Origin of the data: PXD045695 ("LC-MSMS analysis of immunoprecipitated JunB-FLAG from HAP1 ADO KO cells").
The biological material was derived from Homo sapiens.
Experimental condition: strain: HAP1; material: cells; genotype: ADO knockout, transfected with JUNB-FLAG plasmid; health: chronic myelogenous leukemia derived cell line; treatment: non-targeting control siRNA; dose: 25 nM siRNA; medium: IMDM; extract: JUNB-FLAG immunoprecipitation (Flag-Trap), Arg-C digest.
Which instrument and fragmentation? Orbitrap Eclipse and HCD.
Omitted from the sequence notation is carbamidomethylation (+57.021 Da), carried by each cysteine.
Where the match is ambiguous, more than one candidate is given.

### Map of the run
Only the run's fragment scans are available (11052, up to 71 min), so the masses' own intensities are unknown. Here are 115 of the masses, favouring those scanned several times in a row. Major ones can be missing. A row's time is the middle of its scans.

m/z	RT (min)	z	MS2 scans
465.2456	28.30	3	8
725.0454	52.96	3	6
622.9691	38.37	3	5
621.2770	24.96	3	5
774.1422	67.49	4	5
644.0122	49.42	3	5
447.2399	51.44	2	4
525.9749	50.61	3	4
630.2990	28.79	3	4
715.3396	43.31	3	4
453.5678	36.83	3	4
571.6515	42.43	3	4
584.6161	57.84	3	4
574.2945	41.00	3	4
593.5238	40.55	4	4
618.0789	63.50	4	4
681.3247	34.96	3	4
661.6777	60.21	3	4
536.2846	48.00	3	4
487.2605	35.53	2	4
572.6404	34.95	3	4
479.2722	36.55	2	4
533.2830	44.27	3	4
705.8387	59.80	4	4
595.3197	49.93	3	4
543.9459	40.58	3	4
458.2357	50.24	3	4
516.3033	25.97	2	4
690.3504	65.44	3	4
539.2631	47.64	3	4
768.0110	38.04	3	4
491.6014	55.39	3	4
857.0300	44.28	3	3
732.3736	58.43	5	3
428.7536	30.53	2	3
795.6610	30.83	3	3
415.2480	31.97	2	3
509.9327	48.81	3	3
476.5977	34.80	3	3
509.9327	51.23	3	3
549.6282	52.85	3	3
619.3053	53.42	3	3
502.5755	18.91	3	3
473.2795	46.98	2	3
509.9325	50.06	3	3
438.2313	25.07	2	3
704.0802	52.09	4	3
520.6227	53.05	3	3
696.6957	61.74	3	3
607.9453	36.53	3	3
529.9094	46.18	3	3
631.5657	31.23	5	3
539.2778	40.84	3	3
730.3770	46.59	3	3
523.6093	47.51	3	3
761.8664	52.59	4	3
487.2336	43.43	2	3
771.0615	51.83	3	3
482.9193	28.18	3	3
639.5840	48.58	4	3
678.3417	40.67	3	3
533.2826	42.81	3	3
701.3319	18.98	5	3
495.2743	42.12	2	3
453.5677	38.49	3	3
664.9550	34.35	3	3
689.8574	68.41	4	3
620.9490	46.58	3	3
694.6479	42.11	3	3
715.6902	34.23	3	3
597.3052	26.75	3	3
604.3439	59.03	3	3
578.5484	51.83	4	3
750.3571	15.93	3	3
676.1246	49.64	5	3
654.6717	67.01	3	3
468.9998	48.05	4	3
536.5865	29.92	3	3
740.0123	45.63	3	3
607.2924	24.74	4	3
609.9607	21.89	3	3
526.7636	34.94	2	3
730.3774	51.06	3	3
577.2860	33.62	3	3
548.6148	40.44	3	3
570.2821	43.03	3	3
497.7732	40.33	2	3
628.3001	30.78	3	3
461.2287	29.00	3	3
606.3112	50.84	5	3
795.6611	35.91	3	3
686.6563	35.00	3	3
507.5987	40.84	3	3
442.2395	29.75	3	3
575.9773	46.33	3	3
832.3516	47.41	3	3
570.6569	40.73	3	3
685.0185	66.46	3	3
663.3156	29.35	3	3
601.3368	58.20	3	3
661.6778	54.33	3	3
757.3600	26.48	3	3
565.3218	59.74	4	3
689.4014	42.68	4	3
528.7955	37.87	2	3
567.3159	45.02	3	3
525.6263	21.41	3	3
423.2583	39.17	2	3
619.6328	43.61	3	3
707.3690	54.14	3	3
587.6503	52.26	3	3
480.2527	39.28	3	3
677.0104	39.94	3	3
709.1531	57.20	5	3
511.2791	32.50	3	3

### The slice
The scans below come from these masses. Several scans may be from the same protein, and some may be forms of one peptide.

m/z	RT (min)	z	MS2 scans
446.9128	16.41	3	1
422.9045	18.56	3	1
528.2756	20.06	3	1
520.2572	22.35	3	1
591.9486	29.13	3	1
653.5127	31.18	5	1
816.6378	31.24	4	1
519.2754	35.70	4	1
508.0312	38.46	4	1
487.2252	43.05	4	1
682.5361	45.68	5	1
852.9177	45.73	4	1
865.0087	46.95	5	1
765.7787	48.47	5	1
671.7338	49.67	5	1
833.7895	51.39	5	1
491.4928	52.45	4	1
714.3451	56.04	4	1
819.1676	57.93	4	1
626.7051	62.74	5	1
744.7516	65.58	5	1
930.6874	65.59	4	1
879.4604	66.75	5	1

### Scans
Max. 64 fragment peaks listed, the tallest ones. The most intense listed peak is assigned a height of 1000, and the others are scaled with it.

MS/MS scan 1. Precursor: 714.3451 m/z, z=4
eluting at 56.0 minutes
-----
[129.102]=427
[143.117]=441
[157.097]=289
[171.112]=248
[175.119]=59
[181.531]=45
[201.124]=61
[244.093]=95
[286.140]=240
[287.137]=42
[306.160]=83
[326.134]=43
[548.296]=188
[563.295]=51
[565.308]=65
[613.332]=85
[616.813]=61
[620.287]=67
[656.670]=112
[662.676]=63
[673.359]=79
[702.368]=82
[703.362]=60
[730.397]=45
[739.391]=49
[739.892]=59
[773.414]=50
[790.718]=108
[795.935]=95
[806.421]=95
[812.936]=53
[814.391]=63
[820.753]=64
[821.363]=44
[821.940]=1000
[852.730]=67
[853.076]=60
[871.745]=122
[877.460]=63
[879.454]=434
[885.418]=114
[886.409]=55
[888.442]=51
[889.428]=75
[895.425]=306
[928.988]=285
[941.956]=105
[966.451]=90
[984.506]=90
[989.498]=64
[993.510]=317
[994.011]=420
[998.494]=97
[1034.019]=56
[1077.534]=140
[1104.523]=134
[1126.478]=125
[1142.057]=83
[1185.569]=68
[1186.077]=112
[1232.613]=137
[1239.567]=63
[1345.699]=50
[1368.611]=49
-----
Best candidate: AVAGDASESALLKCIELCCGSVKEMR
Confidence: almost certain
Source protein: Sodium/potassium-transporting ATPase subunit alpha-1 (ATP1A1, P05023)
Interpreted peaks:
143.12 → a2
171.11 → b2
175.12 → y1
244.09 → internal-AGD
306.16 → y2
563.30 → y4
620.29 → y10++
790.72 → y20+++
806.42 → y7
814.39 → y21+++
821.36 → y13++
852.73 → y22+++
871.75 → y23+++
885.42 → y14++
895.43 → y24+++
941.96 → y15++
966.45 → y8
989.50 → y16-H2O++
998.49 → y16++
1034.02 → y17++
1077.53 → y18++
1126.48 → y9
1142.06 → y19++
1185.57 → y20++
1186.08 → y20++ 13C
1239.57 → y10
1368.61 → y11
Probable second peptide in the scan: GVEVDPSLIKDTWHQVYR (3+), giving b2 157.10, b3 286.14, y4 565.31, y5 702.37, y8 1104.52, y9 1232.61, y10 1345.70

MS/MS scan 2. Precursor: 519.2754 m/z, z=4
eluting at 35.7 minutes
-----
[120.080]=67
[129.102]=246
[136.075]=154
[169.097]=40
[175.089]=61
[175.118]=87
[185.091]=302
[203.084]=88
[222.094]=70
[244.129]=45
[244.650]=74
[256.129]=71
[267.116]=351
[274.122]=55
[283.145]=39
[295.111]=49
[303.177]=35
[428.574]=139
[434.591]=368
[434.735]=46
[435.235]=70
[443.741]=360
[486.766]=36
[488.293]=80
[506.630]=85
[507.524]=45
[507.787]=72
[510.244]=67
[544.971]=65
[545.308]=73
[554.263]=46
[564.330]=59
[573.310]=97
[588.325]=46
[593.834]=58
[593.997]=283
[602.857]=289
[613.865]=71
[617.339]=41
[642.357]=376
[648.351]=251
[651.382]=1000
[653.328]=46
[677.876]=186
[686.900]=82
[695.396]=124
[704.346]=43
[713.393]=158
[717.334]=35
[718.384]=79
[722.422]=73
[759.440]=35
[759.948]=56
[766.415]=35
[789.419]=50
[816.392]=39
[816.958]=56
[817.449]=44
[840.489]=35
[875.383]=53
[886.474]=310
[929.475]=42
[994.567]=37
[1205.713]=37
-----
Best candidate: MYFDKYVLKPATEGKQR
Confidence: almost certain
Source protein: ATPase family AAA domain-containing protein 3A (ATAD3A, Q9NVI7)
Interpreted peaks:
120.08 → immonium F
136.08 → immonium Y
175.12 → y1
244.65 → y4++
267.12 → a2
295.11 → b2
303.18 → y2
434.74 → y8-H2O++
443.74 → y8++
488.29 → y4
506.63 → y13+++
507.79 → y9++
544.97 → y14+++
545.31 → y14+++ 13C
554.26 → internal-YFDK
564.33 → y10++
594.00 → y15+++
613.87 → y11++
617.34 → y5
648.35 → y16+++
695.40 → y12++
718.38 → y6
759.44 → y13++
759.95 → y13++ 13C
789.42 → y7
816.96 → y14++
886.47 → y8

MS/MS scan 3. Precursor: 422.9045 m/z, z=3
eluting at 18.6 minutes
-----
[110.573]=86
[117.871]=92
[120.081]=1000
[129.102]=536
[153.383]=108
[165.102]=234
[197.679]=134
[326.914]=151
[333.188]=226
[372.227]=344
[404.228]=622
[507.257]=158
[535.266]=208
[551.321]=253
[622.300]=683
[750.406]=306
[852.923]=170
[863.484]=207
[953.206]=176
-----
Best candidate: FQKIKSMAASR
Confidence: almost certain
Source protein: Spectrin alpha chain, non-erythrocytic 1 (SPTAN1, Q13813)
Interpreted peaks:
120.08 → immonium F
333.19 → y3
404.23 → b3
535.27 → y5
551.32 → y10-H2O++
622.30 → y6
750.41 → y7
863.48 → b7

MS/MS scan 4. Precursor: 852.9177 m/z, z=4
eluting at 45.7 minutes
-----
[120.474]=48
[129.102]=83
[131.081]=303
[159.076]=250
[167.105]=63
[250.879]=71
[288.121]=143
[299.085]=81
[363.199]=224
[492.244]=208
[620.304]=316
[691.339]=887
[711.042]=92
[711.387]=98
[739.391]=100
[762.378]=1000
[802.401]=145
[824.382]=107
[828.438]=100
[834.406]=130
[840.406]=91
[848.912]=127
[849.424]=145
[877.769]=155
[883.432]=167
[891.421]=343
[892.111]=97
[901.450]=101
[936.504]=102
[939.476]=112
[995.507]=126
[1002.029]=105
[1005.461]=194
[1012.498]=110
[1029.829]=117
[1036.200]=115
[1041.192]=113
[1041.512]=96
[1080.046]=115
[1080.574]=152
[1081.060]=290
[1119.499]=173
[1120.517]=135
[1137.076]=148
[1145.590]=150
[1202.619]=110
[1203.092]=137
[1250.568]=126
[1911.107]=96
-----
Best candidate: SAESCATWKVQKEEKLIGLMNNEAAQESTR
Confidence: highly likely
Source protein: Serine/threonine-protein kinase VRK2 (VRK2, Q86Y07)
Interpreted peaks:
131.08 → a2
159.08 → b2
288.12 → b3
363.20 → y3
492.24 → y4
620.30 → y5
691.34 → y6
762.38 → y7
891.42 → y8
1005.46 → y9
1041.19 → y27+++
1081.06 → y19++
1119.50 → y10
1120.52 → b10
1137.08 → b20-NH3++
1145.59 → b20++
1202.62 → b21++
1250.57 → y11

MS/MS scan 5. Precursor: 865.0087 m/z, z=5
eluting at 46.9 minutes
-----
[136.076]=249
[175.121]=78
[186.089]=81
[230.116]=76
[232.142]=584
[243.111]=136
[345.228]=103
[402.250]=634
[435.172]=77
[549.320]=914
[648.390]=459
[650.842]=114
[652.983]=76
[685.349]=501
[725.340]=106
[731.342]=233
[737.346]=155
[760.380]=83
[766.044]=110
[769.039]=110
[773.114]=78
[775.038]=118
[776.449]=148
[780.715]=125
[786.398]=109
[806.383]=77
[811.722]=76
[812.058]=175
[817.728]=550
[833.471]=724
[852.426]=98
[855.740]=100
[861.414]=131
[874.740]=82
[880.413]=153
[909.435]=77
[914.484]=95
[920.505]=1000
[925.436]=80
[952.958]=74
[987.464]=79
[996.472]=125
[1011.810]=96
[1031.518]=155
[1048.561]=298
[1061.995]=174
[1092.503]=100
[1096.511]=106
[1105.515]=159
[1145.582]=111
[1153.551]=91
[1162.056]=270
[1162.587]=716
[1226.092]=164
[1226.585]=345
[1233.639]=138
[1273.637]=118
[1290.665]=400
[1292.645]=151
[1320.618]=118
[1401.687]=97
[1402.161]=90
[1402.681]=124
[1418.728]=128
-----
Best candidate: RHIYDTKLGTDKCDNSSMSLQMGYTQGANQSGQVFGLGR
Confidence: almost certain
Source protein: Calponin-2 (CNN2, Q99439)
Interpreted peaks:
136.08 → immonium Y
175.12 → y1
186.09 → internal-QG
230.12 → internal-TQ
232.14 → y2
243.11 → internal-NQ
345.23 → y3
402.25 → y4
549.32 → y5
648.39 → y6
650.84 → b11++
685.35 → b5
737.35 → b19+++
775.04 → b20+++
776.45 → y7
786.40 → b6
806.38 → y37^5
817.73 → b21+++
833.47 → y8
852.43 → b14++
861.41 → b22+++
880.41 → b23+++
909.44 → b15++
914.48 → b7
920.51 → y9
952.96 → b16++
987.46 → b17-H2O++
996.47 → b17++
1048.56 → y10
1062.00 → b18++
1096.51 → b19-H2O++
1105.52 → b19++
1145.58 → y11-NH3
1153.55 → b20-NH3++
1162.06 → b20++
1226.09 → b21++
1226.59 → b21++ 13C
1233.64 → y12
1273.64 → y13-NH3
1290.67 → y13
1401.69 → y14-NH3
1402.68 → y14-NH3 13C
1418.73 → y14

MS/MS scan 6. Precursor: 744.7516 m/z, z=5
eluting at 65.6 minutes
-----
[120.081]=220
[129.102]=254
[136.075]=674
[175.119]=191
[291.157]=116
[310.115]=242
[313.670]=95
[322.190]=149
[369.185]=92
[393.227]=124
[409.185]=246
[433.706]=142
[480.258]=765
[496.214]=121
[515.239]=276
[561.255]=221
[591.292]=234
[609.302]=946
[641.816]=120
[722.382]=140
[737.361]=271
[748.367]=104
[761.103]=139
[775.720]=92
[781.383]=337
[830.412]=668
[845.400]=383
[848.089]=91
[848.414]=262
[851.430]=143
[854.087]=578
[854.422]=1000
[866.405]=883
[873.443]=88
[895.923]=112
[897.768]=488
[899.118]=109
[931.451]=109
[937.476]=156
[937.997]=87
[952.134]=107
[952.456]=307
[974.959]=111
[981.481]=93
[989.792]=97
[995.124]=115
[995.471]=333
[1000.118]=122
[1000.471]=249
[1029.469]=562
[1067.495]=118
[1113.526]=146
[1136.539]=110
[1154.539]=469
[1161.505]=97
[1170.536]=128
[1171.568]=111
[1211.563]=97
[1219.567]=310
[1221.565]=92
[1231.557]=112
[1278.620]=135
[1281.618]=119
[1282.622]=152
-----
Best candidate: DGHVSLQEYMAFMISRETENVKSSEEIESAFR
Confidence: almost certain
Source protein: Spectrin alpha chain, non-erythrocytic 1 (SPTAN1, Q13813)
Interpreted peaks:
120.08 → immonium F
136.08 → immonium Y
175.12 → y1
310.12 → b3
322.19 → y2
369.19 → b7++
393.23 → y3
409.19 → b4
433.71 → b8++
480.26 → y4
496.21 → b5
515.24 → b9++
591.29 → b6-H2O
609.30 → b6
641.82 → y11++
722.38 → y6
737.36 → b7
748.37 → y13++
781.38 → y20+++
830.41 → y21+++
851.43 → y7
854.09 → y22+++
854.42 → y15-H2O++
866.41 → b8
897.77 → y23+++
952.13 → y24+++
995.12 → y25+++
1000.12 → b26+++
1029.47 → b9
1067.50 → y9
1136.54 → y10-H2O
1154.54 → y10
1161.51 → b20-NH3++
1171.57 → y20++
1219.57 → b21++
1231.56 → b11
1282.62 → y11

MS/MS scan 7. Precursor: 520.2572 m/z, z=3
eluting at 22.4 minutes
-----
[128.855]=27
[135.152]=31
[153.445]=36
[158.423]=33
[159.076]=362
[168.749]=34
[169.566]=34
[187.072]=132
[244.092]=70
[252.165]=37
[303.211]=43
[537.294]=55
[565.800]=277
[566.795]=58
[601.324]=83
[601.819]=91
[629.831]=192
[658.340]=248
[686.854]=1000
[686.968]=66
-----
Best candidate: DAGGGAGAAGRDELVSR
Confidence: highly likely
Source protein: Protein arginine N-methyltransferase 9 (PRMT9, Q6P2P2)
Interpreted peaks:
159.08 → a2
187.07 → b2
244.09 → b3
537.29 → y10++
565.80 → y11++
601.32 → y12++
629.83 → y13++
658.34 → y14++
686.85 → y15++

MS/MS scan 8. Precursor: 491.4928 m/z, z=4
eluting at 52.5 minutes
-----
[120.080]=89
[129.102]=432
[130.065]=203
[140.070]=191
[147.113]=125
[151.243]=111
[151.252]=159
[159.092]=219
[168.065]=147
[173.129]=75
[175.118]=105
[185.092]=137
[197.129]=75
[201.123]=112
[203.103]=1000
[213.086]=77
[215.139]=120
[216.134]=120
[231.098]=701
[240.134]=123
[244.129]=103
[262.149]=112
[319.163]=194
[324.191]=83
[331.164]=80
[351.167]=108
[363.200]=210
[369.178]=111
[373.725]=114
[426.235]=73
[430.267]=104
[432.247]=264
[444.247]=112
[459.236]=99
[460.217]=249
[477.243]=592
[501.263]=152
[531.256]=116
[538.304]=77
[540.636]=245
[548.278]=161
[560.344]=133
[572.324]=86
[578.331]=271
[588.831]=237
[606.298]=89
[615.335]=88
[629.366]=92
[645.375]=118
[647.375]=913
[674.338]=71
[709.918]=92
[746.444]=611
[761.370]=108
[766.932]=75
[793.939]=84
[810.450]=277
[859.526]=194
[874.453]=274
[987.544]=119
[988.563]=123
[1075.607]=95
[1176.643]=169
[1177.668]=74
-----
Best candidate: EGVTAMHKLFDWANTSR
Confidence: highly likely
Source protein: ATPase family AAA domain-containing protein 3A (ATAD3A, Q9NVI7) (or a close relative)
Interpreted peaks:
120.08 → immonium F
159.09 → immonium W
175.12 → y1
262.15 → y2
363.20 → y3
369.18 → b4-H2O
459.24 → y4-H2O
460.22 → y4-NH3
477.24 → y4
531.26 → y5-NH3
548.28 → y5
606.30 → b11-H2O++

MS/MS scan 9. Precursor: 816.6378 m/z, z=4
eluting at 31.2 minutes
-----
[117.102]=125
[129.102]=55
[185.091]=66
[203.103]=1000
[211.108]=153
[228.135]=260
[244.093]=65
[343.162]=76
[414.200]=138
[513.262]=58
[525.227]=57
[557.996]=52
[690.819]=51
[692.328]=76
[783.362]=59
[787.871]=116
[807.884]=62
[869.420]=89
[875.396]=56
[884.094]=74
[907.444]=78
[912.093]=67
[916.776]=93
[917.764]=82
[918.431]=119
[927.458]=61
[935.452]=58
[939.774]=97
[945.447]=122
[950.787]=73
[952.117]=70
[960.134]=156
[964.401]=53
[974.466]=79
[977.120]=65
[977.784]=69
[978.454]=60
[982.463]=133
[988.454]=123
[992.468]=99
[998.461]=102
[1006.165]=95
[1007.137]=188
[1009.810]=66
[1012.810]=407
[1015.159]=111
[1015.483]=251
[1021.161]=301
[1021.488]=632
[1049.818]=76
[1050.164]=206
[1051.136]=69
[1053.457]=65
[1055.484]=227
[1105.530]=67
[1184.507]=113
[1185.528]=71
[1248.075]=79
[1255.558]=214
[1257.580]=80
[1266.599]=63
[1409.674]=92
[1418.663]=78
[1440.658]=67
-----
Best candidate: VQDAVQQHQQKMCWLKAEGPGRGDEPSPS
Confidence: highly likely
Source protein: ATPase family AAA domain-containing protein 3A (ATAD3A, Q9NVI7)
Interpreted peaks:
185.09 → y2-H2O
203.10 → y2
211.11 → b2-NH3
228.14 → b2
244.09 → internal-QD
343.16 → b3
414.20 → b4
513.26 → b5
692.33 → y14++
875.40 → b14-H2O++
916.78 → b24+++
917.76 → y24+++
950.79 → y25+++
974.47 → y26+++
998.46 → y10
1012.81 → y27+++
1021.16 → b27+++
1021.49 → b27+++ 13C
1055.48 → y11
1248.08 → y22++
1255.56 → y13

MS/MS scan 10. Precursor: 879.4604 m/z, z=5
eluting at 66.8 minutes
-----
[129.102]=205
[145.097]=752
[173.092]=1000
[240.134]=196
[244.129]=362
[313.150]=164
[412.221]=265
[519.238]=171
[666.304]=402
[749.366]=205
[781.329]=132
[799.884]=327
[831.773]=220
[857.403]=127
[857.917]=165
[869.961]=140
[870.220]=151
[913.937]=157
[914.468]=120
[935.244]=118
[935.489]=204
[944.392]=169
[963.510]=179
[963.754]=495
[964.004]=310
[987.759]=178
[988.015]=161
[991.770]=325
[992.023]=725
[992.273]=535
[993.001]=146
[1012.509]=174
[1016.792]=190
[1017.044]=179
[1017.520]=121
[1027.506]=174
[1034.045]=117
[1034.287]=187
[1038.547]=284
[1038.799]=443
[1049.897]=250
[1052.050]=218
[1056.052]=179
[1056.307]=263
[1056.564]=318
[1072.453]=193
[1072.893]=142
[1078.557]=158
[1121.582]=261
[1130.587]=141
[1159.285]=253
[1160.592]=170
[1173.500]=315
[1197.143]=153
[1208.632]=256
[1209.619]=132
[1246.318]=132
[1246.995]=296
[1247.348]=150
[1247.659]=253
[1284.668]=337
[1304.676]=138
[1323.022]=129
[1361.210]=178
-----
Best candidate: TAASVLNNFIESPSKLLDTPIKNLLDTPVKTQYDFPSCR
Confidence: almost certain
Source protein: Methylcytosine dioxygenase TET2 (TET2, Q6N021)
Interpreted peaks:
145.10 → a2
173.09 → b2
244.13 → b3
313.15 → b4-H2O
412.22 → b5-H2O
519.24 → y4
666.30 → y5
749.37 → y12++
781.33 → y6
799.88 → y13++
831.77 → y21+++
857.40 → y14++
913.94 → y15++
944.39 → y7
993.00 → b19-NH3++
1027.51 → y17++
1072.45 → y8
1078.56 → y28+++
1121.58 → y29+++
1159.29 → y30+++
1160.59 → b11
1173.50 → y9
1246.32 → y32+++
1304.68 → y22++
1361.21 → y23++

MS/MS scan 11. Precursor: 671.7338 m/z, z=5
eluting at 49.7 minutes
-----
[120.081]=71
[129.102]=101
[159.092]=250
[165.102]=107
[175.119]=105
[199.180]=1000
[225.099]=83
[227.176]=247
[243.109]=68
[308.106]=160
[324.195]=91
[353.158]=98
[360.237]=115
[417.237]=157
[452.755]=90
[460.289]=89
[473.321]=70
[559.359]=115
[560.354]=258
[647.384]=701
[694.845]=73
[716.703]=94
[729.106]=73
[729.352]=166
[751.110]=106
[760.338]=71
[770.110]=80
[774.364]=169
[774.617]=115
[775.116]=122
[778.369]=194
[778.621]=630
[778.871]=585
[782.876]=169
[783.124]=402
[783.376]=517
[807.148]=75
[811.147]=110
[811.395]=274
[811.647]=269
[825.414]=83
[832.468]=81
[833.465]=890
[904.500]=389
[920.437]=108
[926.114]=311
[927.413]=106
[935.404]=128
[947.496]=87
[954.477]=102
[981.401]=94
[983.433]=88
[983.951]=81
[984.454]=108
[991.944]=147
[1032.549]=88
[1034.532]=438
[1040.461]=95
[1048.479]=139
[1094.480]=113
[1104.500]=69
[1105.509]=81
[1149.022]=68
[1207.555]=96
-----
Best candidate: LIQSHPESAEDLQEKCTELNQAWSSLGKR
Confidence: almost certain
Source protein: Spectrin alpha chain, non-erythrocytic 1 (SPTAN1, Q13813)
Interpreted peaks:
159.09 → immonium W
175.12 → y1
199.18 → a2
225.10 → internal-SH
227.18 → b2
243.11 → internal-NQ
324.20 → y6++
353.16 → internal-QSH
360.24 → y3
417.24 → y7++
452.76 → y8++
473.32 → y4
560.35 → y5
647.38 → y6
716.70 → y18+++
825.41 → y14++
833.47 → y7
904.50 → y8
926.11 → y24+++
983.95 → b17++
984.45 → b17++ 13C
1032.55 → y9
1048.48 → b18++
1207.56 → b11

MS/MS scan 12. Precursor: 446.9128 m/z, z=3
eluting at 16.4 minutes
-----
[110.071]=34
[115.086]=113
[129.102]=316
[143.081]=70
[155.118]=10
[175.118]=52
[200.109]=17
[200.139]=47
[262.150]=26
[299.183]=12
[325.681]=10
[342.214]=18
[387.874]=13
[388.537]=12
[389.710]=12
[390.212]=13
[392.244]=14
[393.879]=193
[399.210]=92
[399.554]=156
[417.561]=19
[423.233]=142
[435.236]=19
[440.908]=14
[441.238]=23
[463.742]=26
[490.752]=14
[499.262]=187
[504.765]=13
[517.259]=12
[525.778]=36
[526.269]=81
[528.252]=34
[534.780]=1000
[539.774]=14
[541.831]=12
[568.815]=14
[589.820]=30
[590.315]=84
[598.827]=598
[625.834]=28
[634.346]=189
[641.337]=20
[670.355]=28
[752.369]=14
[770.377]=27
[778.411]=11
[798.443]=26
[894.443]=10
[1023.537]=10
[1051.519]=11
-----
Best candidate: AAKAARELEHSR
Confidence: almost certain
Source protein: ATPase family AAA domain-containing protein 3A (ATAD3A, Q9NVI7) (or a close relative)
Interpreted peaks:
110.07 → immonium H
115.09 → a2
143.08 → b2
175.12 → y1
200.11 → y3++
200.14 → internal-AK
262.15 → y2
299.18 → internal-AAR
342.21 → b4
399.21 → y3
399.55 → y10+++
423.23 → y11+++
440.91 → precursor-H2O+++
441.24 → precursor-NH3+++
463.74 → y7++
490.75 → y8-NH3++
499.26 → y8++
525.78 → y9-H2O++
526.27 → y9-NH3++
528.25 → y4
534.78 → y9++
589.82 → y10-H2O++
590.32 → y10-NH3++
598.83 → y10++
625.83 → y11-NH3++
634.35 → y11++
641.34 → y5
752.37 → y6-H2O
770.38 → y6
1051.52 → y9-NH3

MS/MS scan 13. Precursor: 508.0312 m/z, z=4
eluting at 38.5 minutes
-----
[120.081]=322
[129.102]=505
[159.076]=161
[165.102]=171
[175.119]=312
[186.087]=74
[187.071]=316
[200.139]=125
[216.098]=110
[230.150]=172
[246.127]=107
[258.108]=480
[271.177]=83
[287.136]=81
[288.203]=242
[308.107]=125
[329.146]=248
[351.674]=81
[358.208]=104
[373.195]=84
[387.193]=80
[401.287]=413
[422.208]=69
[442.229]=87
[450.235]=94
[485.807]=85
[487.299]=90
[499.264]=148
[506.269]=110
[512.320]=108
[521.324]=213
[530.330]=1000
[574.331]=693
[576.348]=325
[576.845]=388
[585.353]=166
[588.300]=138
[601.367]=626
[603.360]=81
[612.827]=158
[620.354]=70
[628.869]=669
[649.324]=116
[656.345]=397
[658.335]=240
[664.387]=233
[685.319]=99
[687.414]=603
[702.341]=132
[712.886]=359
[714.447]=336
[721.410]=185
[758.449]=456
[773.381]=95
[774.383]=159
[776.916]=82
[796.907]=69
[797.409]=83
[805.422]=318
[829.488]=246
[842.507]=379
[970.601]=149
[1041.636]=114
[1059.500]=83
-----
Best candidate: TKQTENASQAKQLAELLR
Confidence: almost certain
Source protein: Methylcytosine dioxygenase TET2 (TET2, Q6N021)
Interpreted peaks:
159.08 → internal-AS
175.12 → y1
186.09 → internal-NA
200.14 → internal-AK
216.10 → internal-SQ
230.15 → b2
271.18 → y2-NH3
287.14 → internal-ASQ
288.20 → y2
351.67 → b6++
358.21 → b3
387.19 → b7++
401.29 → y3
442.23 → b4-NH3
485.81 → y8++
512.32 → y4-H2O
521.32 → y9++
530.33 → y4
576.35 → y10-H2O++
576.85 → y10-NH3++
585.35 → y10++
588.30 → b5
601.37 → y5
620.35 → y11-NH3++
628.87 → y11++
649.32 → b12-H2O++
658.34 → b12++
664.39 → y12++
685.32 → b6-NH3
702.34 → b6
714.45 → y6
721.41 → y13++
773.38 → b7
842.51 → y7
970.60 → y8
1041.64 → y9
1059.50 → b10

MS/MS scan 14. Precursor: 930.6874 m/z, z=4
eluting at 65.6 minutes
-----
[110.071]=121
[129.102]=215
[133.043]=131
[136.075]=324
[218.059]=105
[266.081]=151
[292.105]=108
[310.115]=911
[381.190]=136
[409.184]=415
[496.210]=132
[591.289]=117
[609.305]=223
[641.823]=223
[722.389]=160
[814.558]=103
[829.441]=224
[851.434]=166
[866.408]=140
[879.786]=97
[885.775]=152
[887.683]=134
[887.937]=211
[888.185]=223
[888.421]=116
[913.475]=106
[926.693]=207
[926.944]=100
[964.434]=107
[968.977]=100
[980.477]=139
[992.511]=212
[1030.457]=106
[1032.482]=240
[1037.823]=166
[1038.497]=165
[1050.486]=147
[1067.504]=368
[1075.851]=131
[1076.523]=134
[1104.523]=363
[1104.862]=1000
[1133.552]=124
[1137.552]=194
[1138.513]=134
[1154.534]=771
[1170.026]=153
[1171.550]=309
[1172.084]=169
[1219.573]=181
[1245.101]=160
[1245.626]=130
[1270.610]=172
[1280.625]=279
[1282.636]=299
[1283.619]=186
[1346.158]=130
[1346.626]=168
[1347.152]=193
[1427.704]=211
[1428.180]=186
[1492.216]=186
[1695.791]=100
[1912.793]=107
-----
The same neutral mass as scan 6, at another charge and at about the same time. The peaks in common include scan 6's b21++, y6, y7, y9, y10, y11, y11++ and y20++.
Best candidate: DGHVSLQEYMAFMISRETENVKSSEEIESAFR
Confidence: almost certain
Source protein: Spectrin alpha chain, non-erythrocytic 1 (SPTAN1, Q13813)
Interpreted peaks:
110.07 → immonium H
136.08 → immonium Y
292.11 → b3-H2O
310.12 → b3
381.19 → a4
409.18 → b4
496.21 → b5
591.29 → b6-H2O
609.31 → b6
641.82 → y11++
722.39 → y6
851.43 → y7
866.41 → b8
887.68 → y30++++
887.94 → y30++++ 13C
888.19 → y30++++ 13C2
980.48 → y8
1037.82 → b27+++
1050.49 → y9-NH3
1067.50 → y9
1104.52 → y28+++
1104.86 → y28+++ 13C
1137.55 → y29+++
1154.53 → y10
1170.03 → b20++
1171.55 → y20++
1219.57 → b21++
1245.10 → y21++
1280.63 → y22++
1282.64 → y11
1283.62 → b22++
1346.16 → y23++
1427.70 → y24++
1492.22 → y25++

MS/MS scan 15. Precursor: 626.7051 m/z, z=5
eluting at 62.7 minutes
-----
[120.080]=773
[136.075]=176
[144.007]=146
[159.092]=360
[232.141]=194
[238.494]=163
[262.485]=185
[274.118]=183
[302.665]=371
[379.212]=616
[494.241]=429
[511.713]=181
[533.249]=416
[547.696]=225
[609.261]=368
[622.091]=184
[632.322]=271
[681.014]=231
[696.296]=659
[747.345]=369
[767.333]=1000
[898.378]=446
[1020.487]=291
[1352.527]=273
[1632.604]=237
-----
Best candidate: FNRDVDETISWIKEKEQLMASDDFGR
Confidence: highly likely
Source protein: Spectrin alpha chain, non-erythrocytic 1 (SPTAN1, Q13813)
Interpreted peaks:
120.08 → immonium F
159.09 → immonium W
232.14 → y2
274.12 → internal-SW
379.21 → y3
494.24 → y4
533.25 → b4
609.26 → y5
632.32 → b5
696.30 → y6
747.35 → b6
767.33 → y7
898.38 → y8
1020.49 → y17++

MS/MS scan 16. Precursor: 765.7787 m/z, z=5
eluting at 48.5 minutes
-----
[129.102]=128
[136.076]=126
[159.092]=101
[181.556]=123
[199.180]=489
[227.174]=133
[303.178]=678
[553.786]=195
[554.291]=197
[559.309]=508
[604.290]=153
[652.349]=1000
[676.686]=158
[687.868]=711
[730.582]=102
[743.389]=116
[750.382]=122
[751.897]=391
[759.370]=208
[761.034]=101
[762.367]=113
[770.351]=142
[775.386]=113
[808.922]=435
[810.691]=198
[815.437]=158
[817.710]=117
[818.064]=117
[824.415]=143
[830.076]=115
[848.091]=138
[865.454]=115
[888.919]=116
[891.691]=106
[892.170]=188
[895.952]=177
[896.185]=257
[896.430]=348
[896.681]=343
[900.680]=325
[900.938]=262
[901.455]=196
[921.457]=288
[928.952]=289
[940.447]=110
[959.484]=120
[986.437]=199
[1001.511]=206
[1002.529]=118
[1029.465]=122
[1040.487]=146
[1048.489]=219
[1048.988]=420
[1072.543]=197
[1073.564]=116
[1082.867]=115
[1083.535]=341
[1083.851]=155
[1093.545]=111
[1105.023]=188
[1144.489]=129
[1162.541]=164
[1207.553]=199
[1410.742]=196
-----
Relative to scan 11, the neutral mass is about 470.22 Da heavier. Shared peaks include that scan's b2, b11 and b18++. Shifted by that mass, divided by the ion's charge: scan 11's y6++ to 559.31 (y10++ here), y7++ to 652.35 (y11++ here), y8++ to 687.87 (y12++ here), y24+++ to 1082.87 (y28+++ here).
Best candidate: LIQSHPESAEDLQEKCTELNQAWSSLGKRADQR
Confidence: highly likely
Source protein: Spectrin alpha chain, non-erythrocytic 1 (SPTAN1, Q13813)
Interpreted peaks:
159.09 → immonium W
199.18 → a2
227.17 → b2
303.18 → y2
559.31 → y10++
604.29 → b11++
652.35 → y11++
687.87 → y12++
743.39 → y13-NH3++
751.90 → y13++
762.37 → precursor-NH3^5
808.92 → y14++
817.71 → b21+++
865.45 → y15++
921.46 → y16-NH3++
1048.49 → b18++
1048.99 → b18++ 13C
1082.87 → y28+++
1105.02 → b19++
1207.55 → b11

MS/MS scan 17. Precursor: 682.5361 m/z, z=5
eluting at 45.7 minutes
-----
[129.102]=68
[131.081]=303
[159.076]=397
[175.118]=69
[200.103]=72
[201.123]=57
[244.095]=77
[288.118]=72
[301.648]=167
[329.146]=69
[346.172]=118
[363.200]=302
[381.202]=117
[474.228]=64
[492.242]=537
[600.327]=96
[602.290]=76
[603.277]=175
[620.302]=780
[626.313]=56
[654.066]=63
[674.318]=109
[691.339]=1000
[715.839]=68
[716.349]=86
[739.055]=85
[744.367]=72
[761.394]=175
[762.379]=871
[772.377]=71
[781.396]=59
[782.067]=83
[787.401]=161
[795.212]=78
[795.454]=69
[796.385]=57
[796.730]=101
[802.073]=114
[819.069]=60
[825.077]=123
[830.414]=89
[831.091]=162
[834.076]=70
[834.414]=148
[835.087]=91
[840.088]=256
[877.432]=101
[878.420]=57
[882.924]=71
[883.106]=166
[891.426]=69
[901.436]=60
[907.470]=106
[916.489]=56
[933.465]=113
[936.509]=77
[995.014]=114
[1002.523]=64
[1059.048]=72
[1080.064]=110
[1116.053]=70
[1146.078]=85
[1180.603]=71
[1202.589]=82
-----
The same neutral mass as scan 4, at another charge and at about the same time. The peaks in common include scan 4's b2, b3, y3, y4, y5, y6, y7 and y8.
Best candidate: SAESCATWKVQKEEKLIGLMNNEAAQESTR
Confidence: highly likely
Source protein: Serine/threonine-protein kinase VRK2 (VRK2, Q86Y07)
Interpreted peaks:
131.08 → a2
159.08 → b2
175.12 → y1
200.10 → internal-AQ
244.10 → internal-NE
288.12 → b3
301.65 → y5-H2O++
329.15 → internal-AQE
346.17 → y6++
363.20 → y3
474.23 → y4-H2O
492.24 → y4
602.29 → y5-H2O
603.28 → y5-NH3
620.30 → y5
674.32 → y6-NH3
691.34 → y6
744.37 → y7-H2O
762.38 → y7
802.07 → b21+++
840.09 → b22+++
883.11 → b23+++
891.43 → y8
995.01 → b17++
1080.06 → b19++
1202.59 → b21++

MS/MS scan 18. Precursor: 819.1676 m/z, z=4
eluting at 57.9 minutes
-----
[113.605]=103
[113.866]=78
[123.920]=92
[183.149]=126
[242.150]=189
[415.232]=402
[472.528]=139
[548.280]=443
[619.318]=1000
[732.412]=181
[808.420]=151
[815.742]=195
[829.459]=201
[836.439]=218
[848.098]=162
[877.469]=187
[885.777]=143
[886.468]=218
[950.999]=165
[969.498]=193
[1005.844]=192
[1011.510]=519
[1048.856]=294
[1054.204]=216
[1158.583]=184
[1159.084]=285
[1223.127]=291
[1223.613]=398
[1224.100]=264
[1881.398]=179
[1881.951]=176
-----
Best candidate: LQQLFRDVEDEETWIREKEPIAASTNR
Confidence: highly likely
Source protein: Spectrin alpha chain, non-erythrocytic 1 (SPTAN1, Q13813)
Interpreted peaks:
242.15 → b2
415.23 → y8++
548.28 → y5
619.32 → y6
732.41 → y7
815.74 → b19+++
829.46 → y8
848.10 → b20+++
877.47 → y15-H2O++
885.78 → b21+++
886.47 → y15++
951.00 → y16++
1011.51 → y25+++
1054.20 → y26+++
1158.58 → b18++
1159.08 → b18++ 13C
1223.13 → b19++

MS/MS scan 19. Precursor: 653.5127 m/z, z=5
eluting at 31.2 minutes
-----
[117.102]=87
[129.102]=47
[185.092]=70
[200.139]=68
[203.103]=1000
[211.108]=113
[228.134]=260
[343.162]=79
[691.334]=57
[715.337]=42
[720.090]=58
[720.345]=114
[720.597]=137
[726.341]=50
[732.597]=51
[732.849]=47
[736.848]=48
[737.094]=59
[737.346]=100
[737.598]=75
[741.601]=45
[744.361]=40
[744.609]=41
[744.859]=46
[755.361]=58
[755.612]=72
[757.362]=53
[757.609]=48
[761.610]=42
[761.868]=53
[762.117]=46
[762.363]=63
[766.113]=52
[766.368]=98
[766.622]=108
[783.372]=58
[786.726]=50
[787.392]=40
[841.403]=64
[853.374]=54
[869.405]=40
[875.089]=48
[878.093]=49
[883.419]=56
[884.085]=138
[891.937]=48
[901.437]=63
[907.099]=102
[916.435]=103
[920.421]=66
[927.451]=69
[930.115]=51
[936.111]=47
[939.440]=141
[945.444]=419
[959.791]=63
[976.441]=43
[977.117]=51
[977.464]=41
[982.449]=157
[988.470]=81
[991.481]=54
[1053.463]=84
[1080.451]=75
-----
The same neutral mass as scan 9, at another charge and at about the same time. The peaks in common include scan 9's b2, b3 and y2.
Best candidate: VQDAVQQHQQKMCWLKAEGPGRGDEPSPS
Confidence: about even
Source protein: ATPase family AAA domain-containing protein 3A (ATAD3A, Q9NVI7), if the peptide is right
Interpreted peaks:
185.09 → y2-H2O
200.14 → a2
203.10 → y2
211.11 → b2-NH3
228.13 → b2
343.16 → b3
875.09 → y23+++
959.79 → b25+++

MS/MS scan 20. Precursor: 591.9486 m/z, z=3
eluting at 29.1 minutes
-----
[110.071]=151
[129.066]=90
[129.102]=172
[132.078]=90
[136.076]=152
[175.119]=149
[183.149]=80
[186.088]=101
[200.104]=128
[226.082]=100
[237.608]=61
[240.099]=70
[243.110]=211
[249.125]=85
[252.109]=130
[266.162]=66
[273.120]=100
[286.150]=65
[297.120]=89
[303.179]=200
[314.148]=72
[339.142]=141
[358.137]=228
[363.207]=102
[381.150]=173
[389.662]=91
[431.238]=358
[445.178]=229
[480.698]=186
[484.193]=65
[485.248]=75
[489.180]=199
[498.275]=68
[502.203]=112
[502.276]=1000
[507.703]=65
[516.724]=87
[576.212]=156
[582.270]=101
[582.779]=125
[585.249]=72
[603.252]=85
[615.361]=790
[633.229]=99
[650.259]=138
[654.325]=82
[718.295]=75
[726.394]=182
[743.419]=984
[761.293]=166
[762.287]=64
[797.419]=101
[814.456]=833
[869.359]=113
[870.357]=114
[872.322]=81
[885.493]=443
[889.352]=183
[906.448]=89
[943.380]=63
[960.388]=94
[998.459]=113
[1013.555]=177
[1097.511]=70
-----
Best candidate: NQDMSGQQAAQLAQQR
Confidence: almost certain
Source protein: Methylcytosine dioxygenase TET2 (TET2, Q6N021)
Interpreted peaks:
175.12 → y1
186.09 → internal-GQ
200.10 → internal-QA
226.08 → b2-NH3
243.11 → b2
273.12 → internal-SGQ
286.15 → y2-NH3
303.18 → y2
314.15 → internal-GQQ
358.14 → b3
431.24 → y3
485.25 → y4-NH3
489.18 → b4
502.28 → y4
576.21 → b5
615.36 → y5
633.23 → b6
726.39 → y6-NH3
743.42 → y6
761.29 → b7
814.46 → y7
872.32 → b8-NH3
885.49 → y8
889.35 → b8
960.39 → b9
1013.56 → y9

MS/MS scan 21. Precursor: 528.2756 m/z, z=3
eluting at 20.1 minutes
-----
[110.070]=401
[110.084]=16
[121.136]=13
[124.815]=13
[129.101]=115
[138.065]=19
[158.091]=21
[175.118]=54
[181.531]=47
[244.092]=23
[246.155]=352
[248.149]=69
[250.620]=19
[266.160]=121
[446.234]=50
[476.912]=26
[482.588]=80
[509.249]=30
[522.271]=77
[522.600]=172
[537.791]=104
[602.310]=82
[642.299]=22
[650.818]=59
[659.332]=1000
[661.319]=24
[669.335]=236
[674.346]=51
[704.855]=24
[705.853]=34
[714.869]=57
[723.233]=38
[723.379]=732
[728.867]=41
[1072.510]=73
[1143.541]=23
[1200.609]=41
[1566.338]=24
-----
Best candidate: HKNEMLRVEAEAR
Confidence: almost certain
Source protein: ATPase family AAA domain-containing protein 3A (ATAD3A, Q9NVI7)
Interpreted peaks:
110.07 → immonium H
158.09 → y1-NH3
175.12 → y1
244.09 → internal-NE
246.16 → y2
248.15 → b2-H2O
266.16 → b2
446.23 → y4
482.59 → y12+++
509.25 → b4
522.27 → precursor-H2O+++
522.60 → precursor-NH3+++
537.79 → y9++
602.31 → y10++
650.82 → y11-NH3++
659.33 → y11++
669.34 → b11++
674.35 → y6
704.86 → b12++
714.87 → y12-NH3++
723.38 → y12++

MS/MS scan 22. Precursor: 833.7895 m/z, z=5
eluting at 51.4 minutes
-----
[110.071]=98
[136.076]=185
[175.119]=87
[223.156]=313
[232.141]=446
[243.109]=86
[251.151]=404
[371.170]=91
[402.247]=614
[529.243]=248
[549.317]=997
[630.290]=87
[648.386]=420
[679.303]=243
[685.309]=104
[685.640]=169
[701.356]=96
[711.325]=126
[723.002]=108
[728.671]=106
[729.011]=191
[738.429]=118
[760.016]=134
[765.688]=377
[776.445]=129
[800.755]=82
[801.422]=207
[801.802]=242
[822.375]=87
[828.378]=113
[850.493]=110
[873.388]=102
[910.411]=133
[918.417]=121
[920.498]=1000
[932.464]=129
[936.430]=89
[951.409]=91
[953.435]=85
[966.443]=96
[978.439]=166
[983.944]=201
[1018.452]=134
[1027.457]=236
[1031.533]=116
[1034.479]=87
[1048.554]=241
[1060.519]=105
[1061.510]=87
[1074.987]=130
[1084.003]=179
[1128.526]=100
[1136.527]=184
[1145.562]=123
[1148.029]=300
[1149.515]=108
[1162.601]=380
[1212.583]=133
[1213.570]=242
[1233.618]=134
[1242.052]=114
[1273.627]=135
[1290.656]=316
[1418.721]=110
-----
Against scan 5, this peptide measures about 156.10 Da lighter. Recurring here: that scan's y4, y5, y6, y7, y9, y10, y13 and y14. Moved by the same mass, divided by the ion's charge: that scan's b5 to 529.24 (b4 here), b6 to 630.29 (b5 here), b17++ to 918.42 (b16++ here), b18++ to 983.94 (b17++ here), b19++ to 1027.46 (b18++ here).
Best candidate: HIYDTKLGTDKCDNSSMSLQMGYTQGANQSGQVFGLGR
Confidence: almost certain
Source protein: Calponin-2 (CNN2, Q99439)
Interpreted peaks:
110.07 → immonium H
136.08 → immonium Y
175.12 → y1
223.16 → a2
232.14 → y2
243.11 → internal-NQ
251.15 → b2
371.17 → internal-QGAN
402.25 → y4
529.24 → b4
549.32 → y5
630.29 → b5
648.39 → y6
685.31 → b18+++
685.64 → b18+++ 13C
701.36 → y14-NH3++
723.00 → b19+++
765.69 → b20+++
776.45 → y7
822.38 → b14-H2O++
828.38 → b22+++
918.42 → b16++
920.50 → y9
983.94 → b17++
1018.45 → b18-H2O++
1027.46 → b18++
1031.53 → y10-NH3
1048.55 → y10
1074.99 → b19-H2O++
1084.00 → b19++
1136.53 → y32+++
1145.56 → y11-NH3
1148.03 → b20++
1162.60 → y11
1242.05 → b22++
1273.63 → y13-NH3
1290.66 → y13
1418.72 → y14

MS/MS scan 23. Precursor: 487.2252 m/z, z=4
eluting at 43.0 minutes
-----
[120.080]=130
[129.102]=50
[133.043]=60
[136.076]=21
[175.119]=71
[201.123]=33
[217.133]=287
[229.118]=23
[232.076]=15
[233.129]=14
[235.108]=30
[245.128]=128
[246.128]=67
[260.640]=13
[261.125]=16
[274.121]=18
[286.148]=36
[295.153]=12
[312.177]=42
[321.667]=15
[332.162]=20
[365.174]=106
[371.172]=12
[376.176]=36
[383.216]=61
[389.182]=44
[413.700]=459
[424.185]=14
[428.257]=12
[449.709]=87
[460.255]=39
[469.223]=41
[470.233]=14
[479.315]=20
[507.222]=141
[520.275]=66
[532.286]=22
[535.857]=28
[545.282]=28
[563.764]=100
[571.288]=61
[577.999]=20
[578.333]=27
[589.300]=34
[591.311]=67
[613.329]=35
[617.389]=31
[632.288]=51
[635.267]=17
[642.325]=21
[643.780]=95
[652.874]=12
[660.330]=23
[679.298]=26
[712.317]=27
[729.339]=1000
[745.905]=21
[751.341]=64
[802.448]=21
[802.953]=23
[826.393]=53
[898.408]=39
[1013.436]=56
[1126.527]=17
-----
Best candidate: PFSGVTACLDFCAHAHR
Confidence: almost certain
Source protein: Methylcytosine dioxygenase TET2 (TET2, Q6N021)
Interpreted peaks:
120.08 → immonium F
133.04 → immonium C(cam)
175.12 → y1
201.12 → internal-VT
217.13 → a2
229.12 → internal-LD
232.08 → internal-AC
235.11 → internal-FS
245.13 → b2
246.13 → internal-CL-CO
260.64 → y4++
274.12 → internal-CL
295.15 → y2-NH3
312.18 → y2
332.16 → b3
371.17 → b4-H2O
376.18 → y6++
383.22 → y3
389.18 → b4
449.71 → y7++
507.22 → y8++
520.28 → y4
563.76 → y9++
571.29 → b6-H2O
589.30 → b6
591.31 → y5
635.27 → y10-NH3++
642.33 → b7-H2O
643.78 → y10++
660.33 → b7
679.30 → y11++
751.34 → y6
898.41 → y7
1013.44 → y8
1126.53 → y9

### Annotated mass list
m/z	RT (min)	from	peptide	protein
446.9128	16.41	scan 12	AAKAARELEHSR	ATAD3A (or a close relative)
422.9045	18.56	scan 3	FQKIKSMAASR	SPTAN1
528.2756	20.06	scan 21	HKNEMLRVEAEAR	ATAD3A
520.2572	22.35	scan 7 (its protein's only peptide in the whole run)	DAGGGAGAAGRDELVSR	PRMT9 (rests on one peptide)
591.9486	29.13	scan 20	NQDMSGQQAAQLAQQR	TET2
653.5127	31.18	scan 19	VQDAVQQHQQKMCWLKAEGPGRGDEPSPS (uncertain)	ATAD3A, if the peptide is right
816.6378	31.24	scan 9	VQDAVQQHQQKMCWLKAEGPGRGDEPSPS	ATAD3A
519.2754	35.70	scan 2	MYFDKYVLKPATEGKQR	ATAD3A
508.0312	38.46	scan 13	TKQTENASQAKQLAELLR	TET2
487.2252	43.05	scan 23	PFSGVTACLDFCAHAHR	TET2
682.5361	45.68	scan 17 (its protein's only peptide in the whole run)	SAESCATWKVQKEEKLIGLMNNEAAQESTR	VRK2 (rests on one peptide)
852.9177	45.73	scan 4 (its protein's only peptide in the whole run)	SAESCATWKVQKEEKLIGLMNNEAAQESTR	VRK2 (rests on one peptide)
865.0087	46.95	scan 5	RHIYDTKLGTDKCDNSSMSLQMGYTQGANQSGQVFGLGR	CNN2
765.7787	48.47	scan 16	LIQSHPESAEDLQEKCTELNQAWSSLGKRADQR	SPTAN1
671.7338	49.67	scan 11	LIQSHPESAEDLQEKCTELNQAWSSLGKR	SPTAN1
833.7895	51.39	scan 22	HIYDTKLGTDKCDNSSMSLQMGYTQGANQSGQVFGLGR	CNN2
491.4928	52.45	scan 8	EGVTAMHKLFDWANTSR	ATAD3A (or a close relative)
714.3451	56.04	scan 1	AVAGDASESALLKCIELCCGSVKEMR	ATP1A1
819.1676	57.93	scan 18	LQQLFRDVEDEETWIREKEPIAASTNR	SPTAN1
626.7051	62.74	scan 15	FNRDVDETISWIKEKEQLMASDDFGR	SPTAN1
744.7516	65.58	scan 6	DGHVSLQEYMAFMISRETENVKSSEEIESAFR	SPTAN1
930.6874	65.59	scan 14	DGHVSLQEYMAFMISRETENVKSSEEIESAFR	SPTAN1
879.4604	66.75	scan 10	TAASVLNNFIESPSKLLDTPIKNLLDTPVKTQYDFPSCR	TET2

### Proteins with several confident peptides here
- Scans 2, 8, 9, 12 and 21: 5 peptides of ATPase family AAA domain-containing protein 3A (ATAD3A, Q9NVI7). These scans cover residues 58-69, 182-194, 387-403, 487-503 and 558-586 of its 586 residues. 2 of the peptides could also come from a close relative. Scan 19 may belong here too.
- Scans 3, 6, 11, 14, 15, 16 and 18: 6 peptides of Spectrin alpha chain, non-erythrocytic 1 (SPTAN1, Q13813). These scans cover residues 260-285, 786-812, 1299-1331, 1746-1756 and 2383-2414 of its 2472 residues.
- Scans 5 and 22: 2 peptides of Calponin-2 (CNN2, Q99439). These scans cover residues 228-266 of its 309 residues.
- Scans 10, 13, 20 and 23: 4 peptides of Methylcytosine dioxygenase TET2 (TET2, Q6N021). These scans cover residues 903-918, 1096-1134, 1367-1383 and 1499-1516 of its 2002 residues.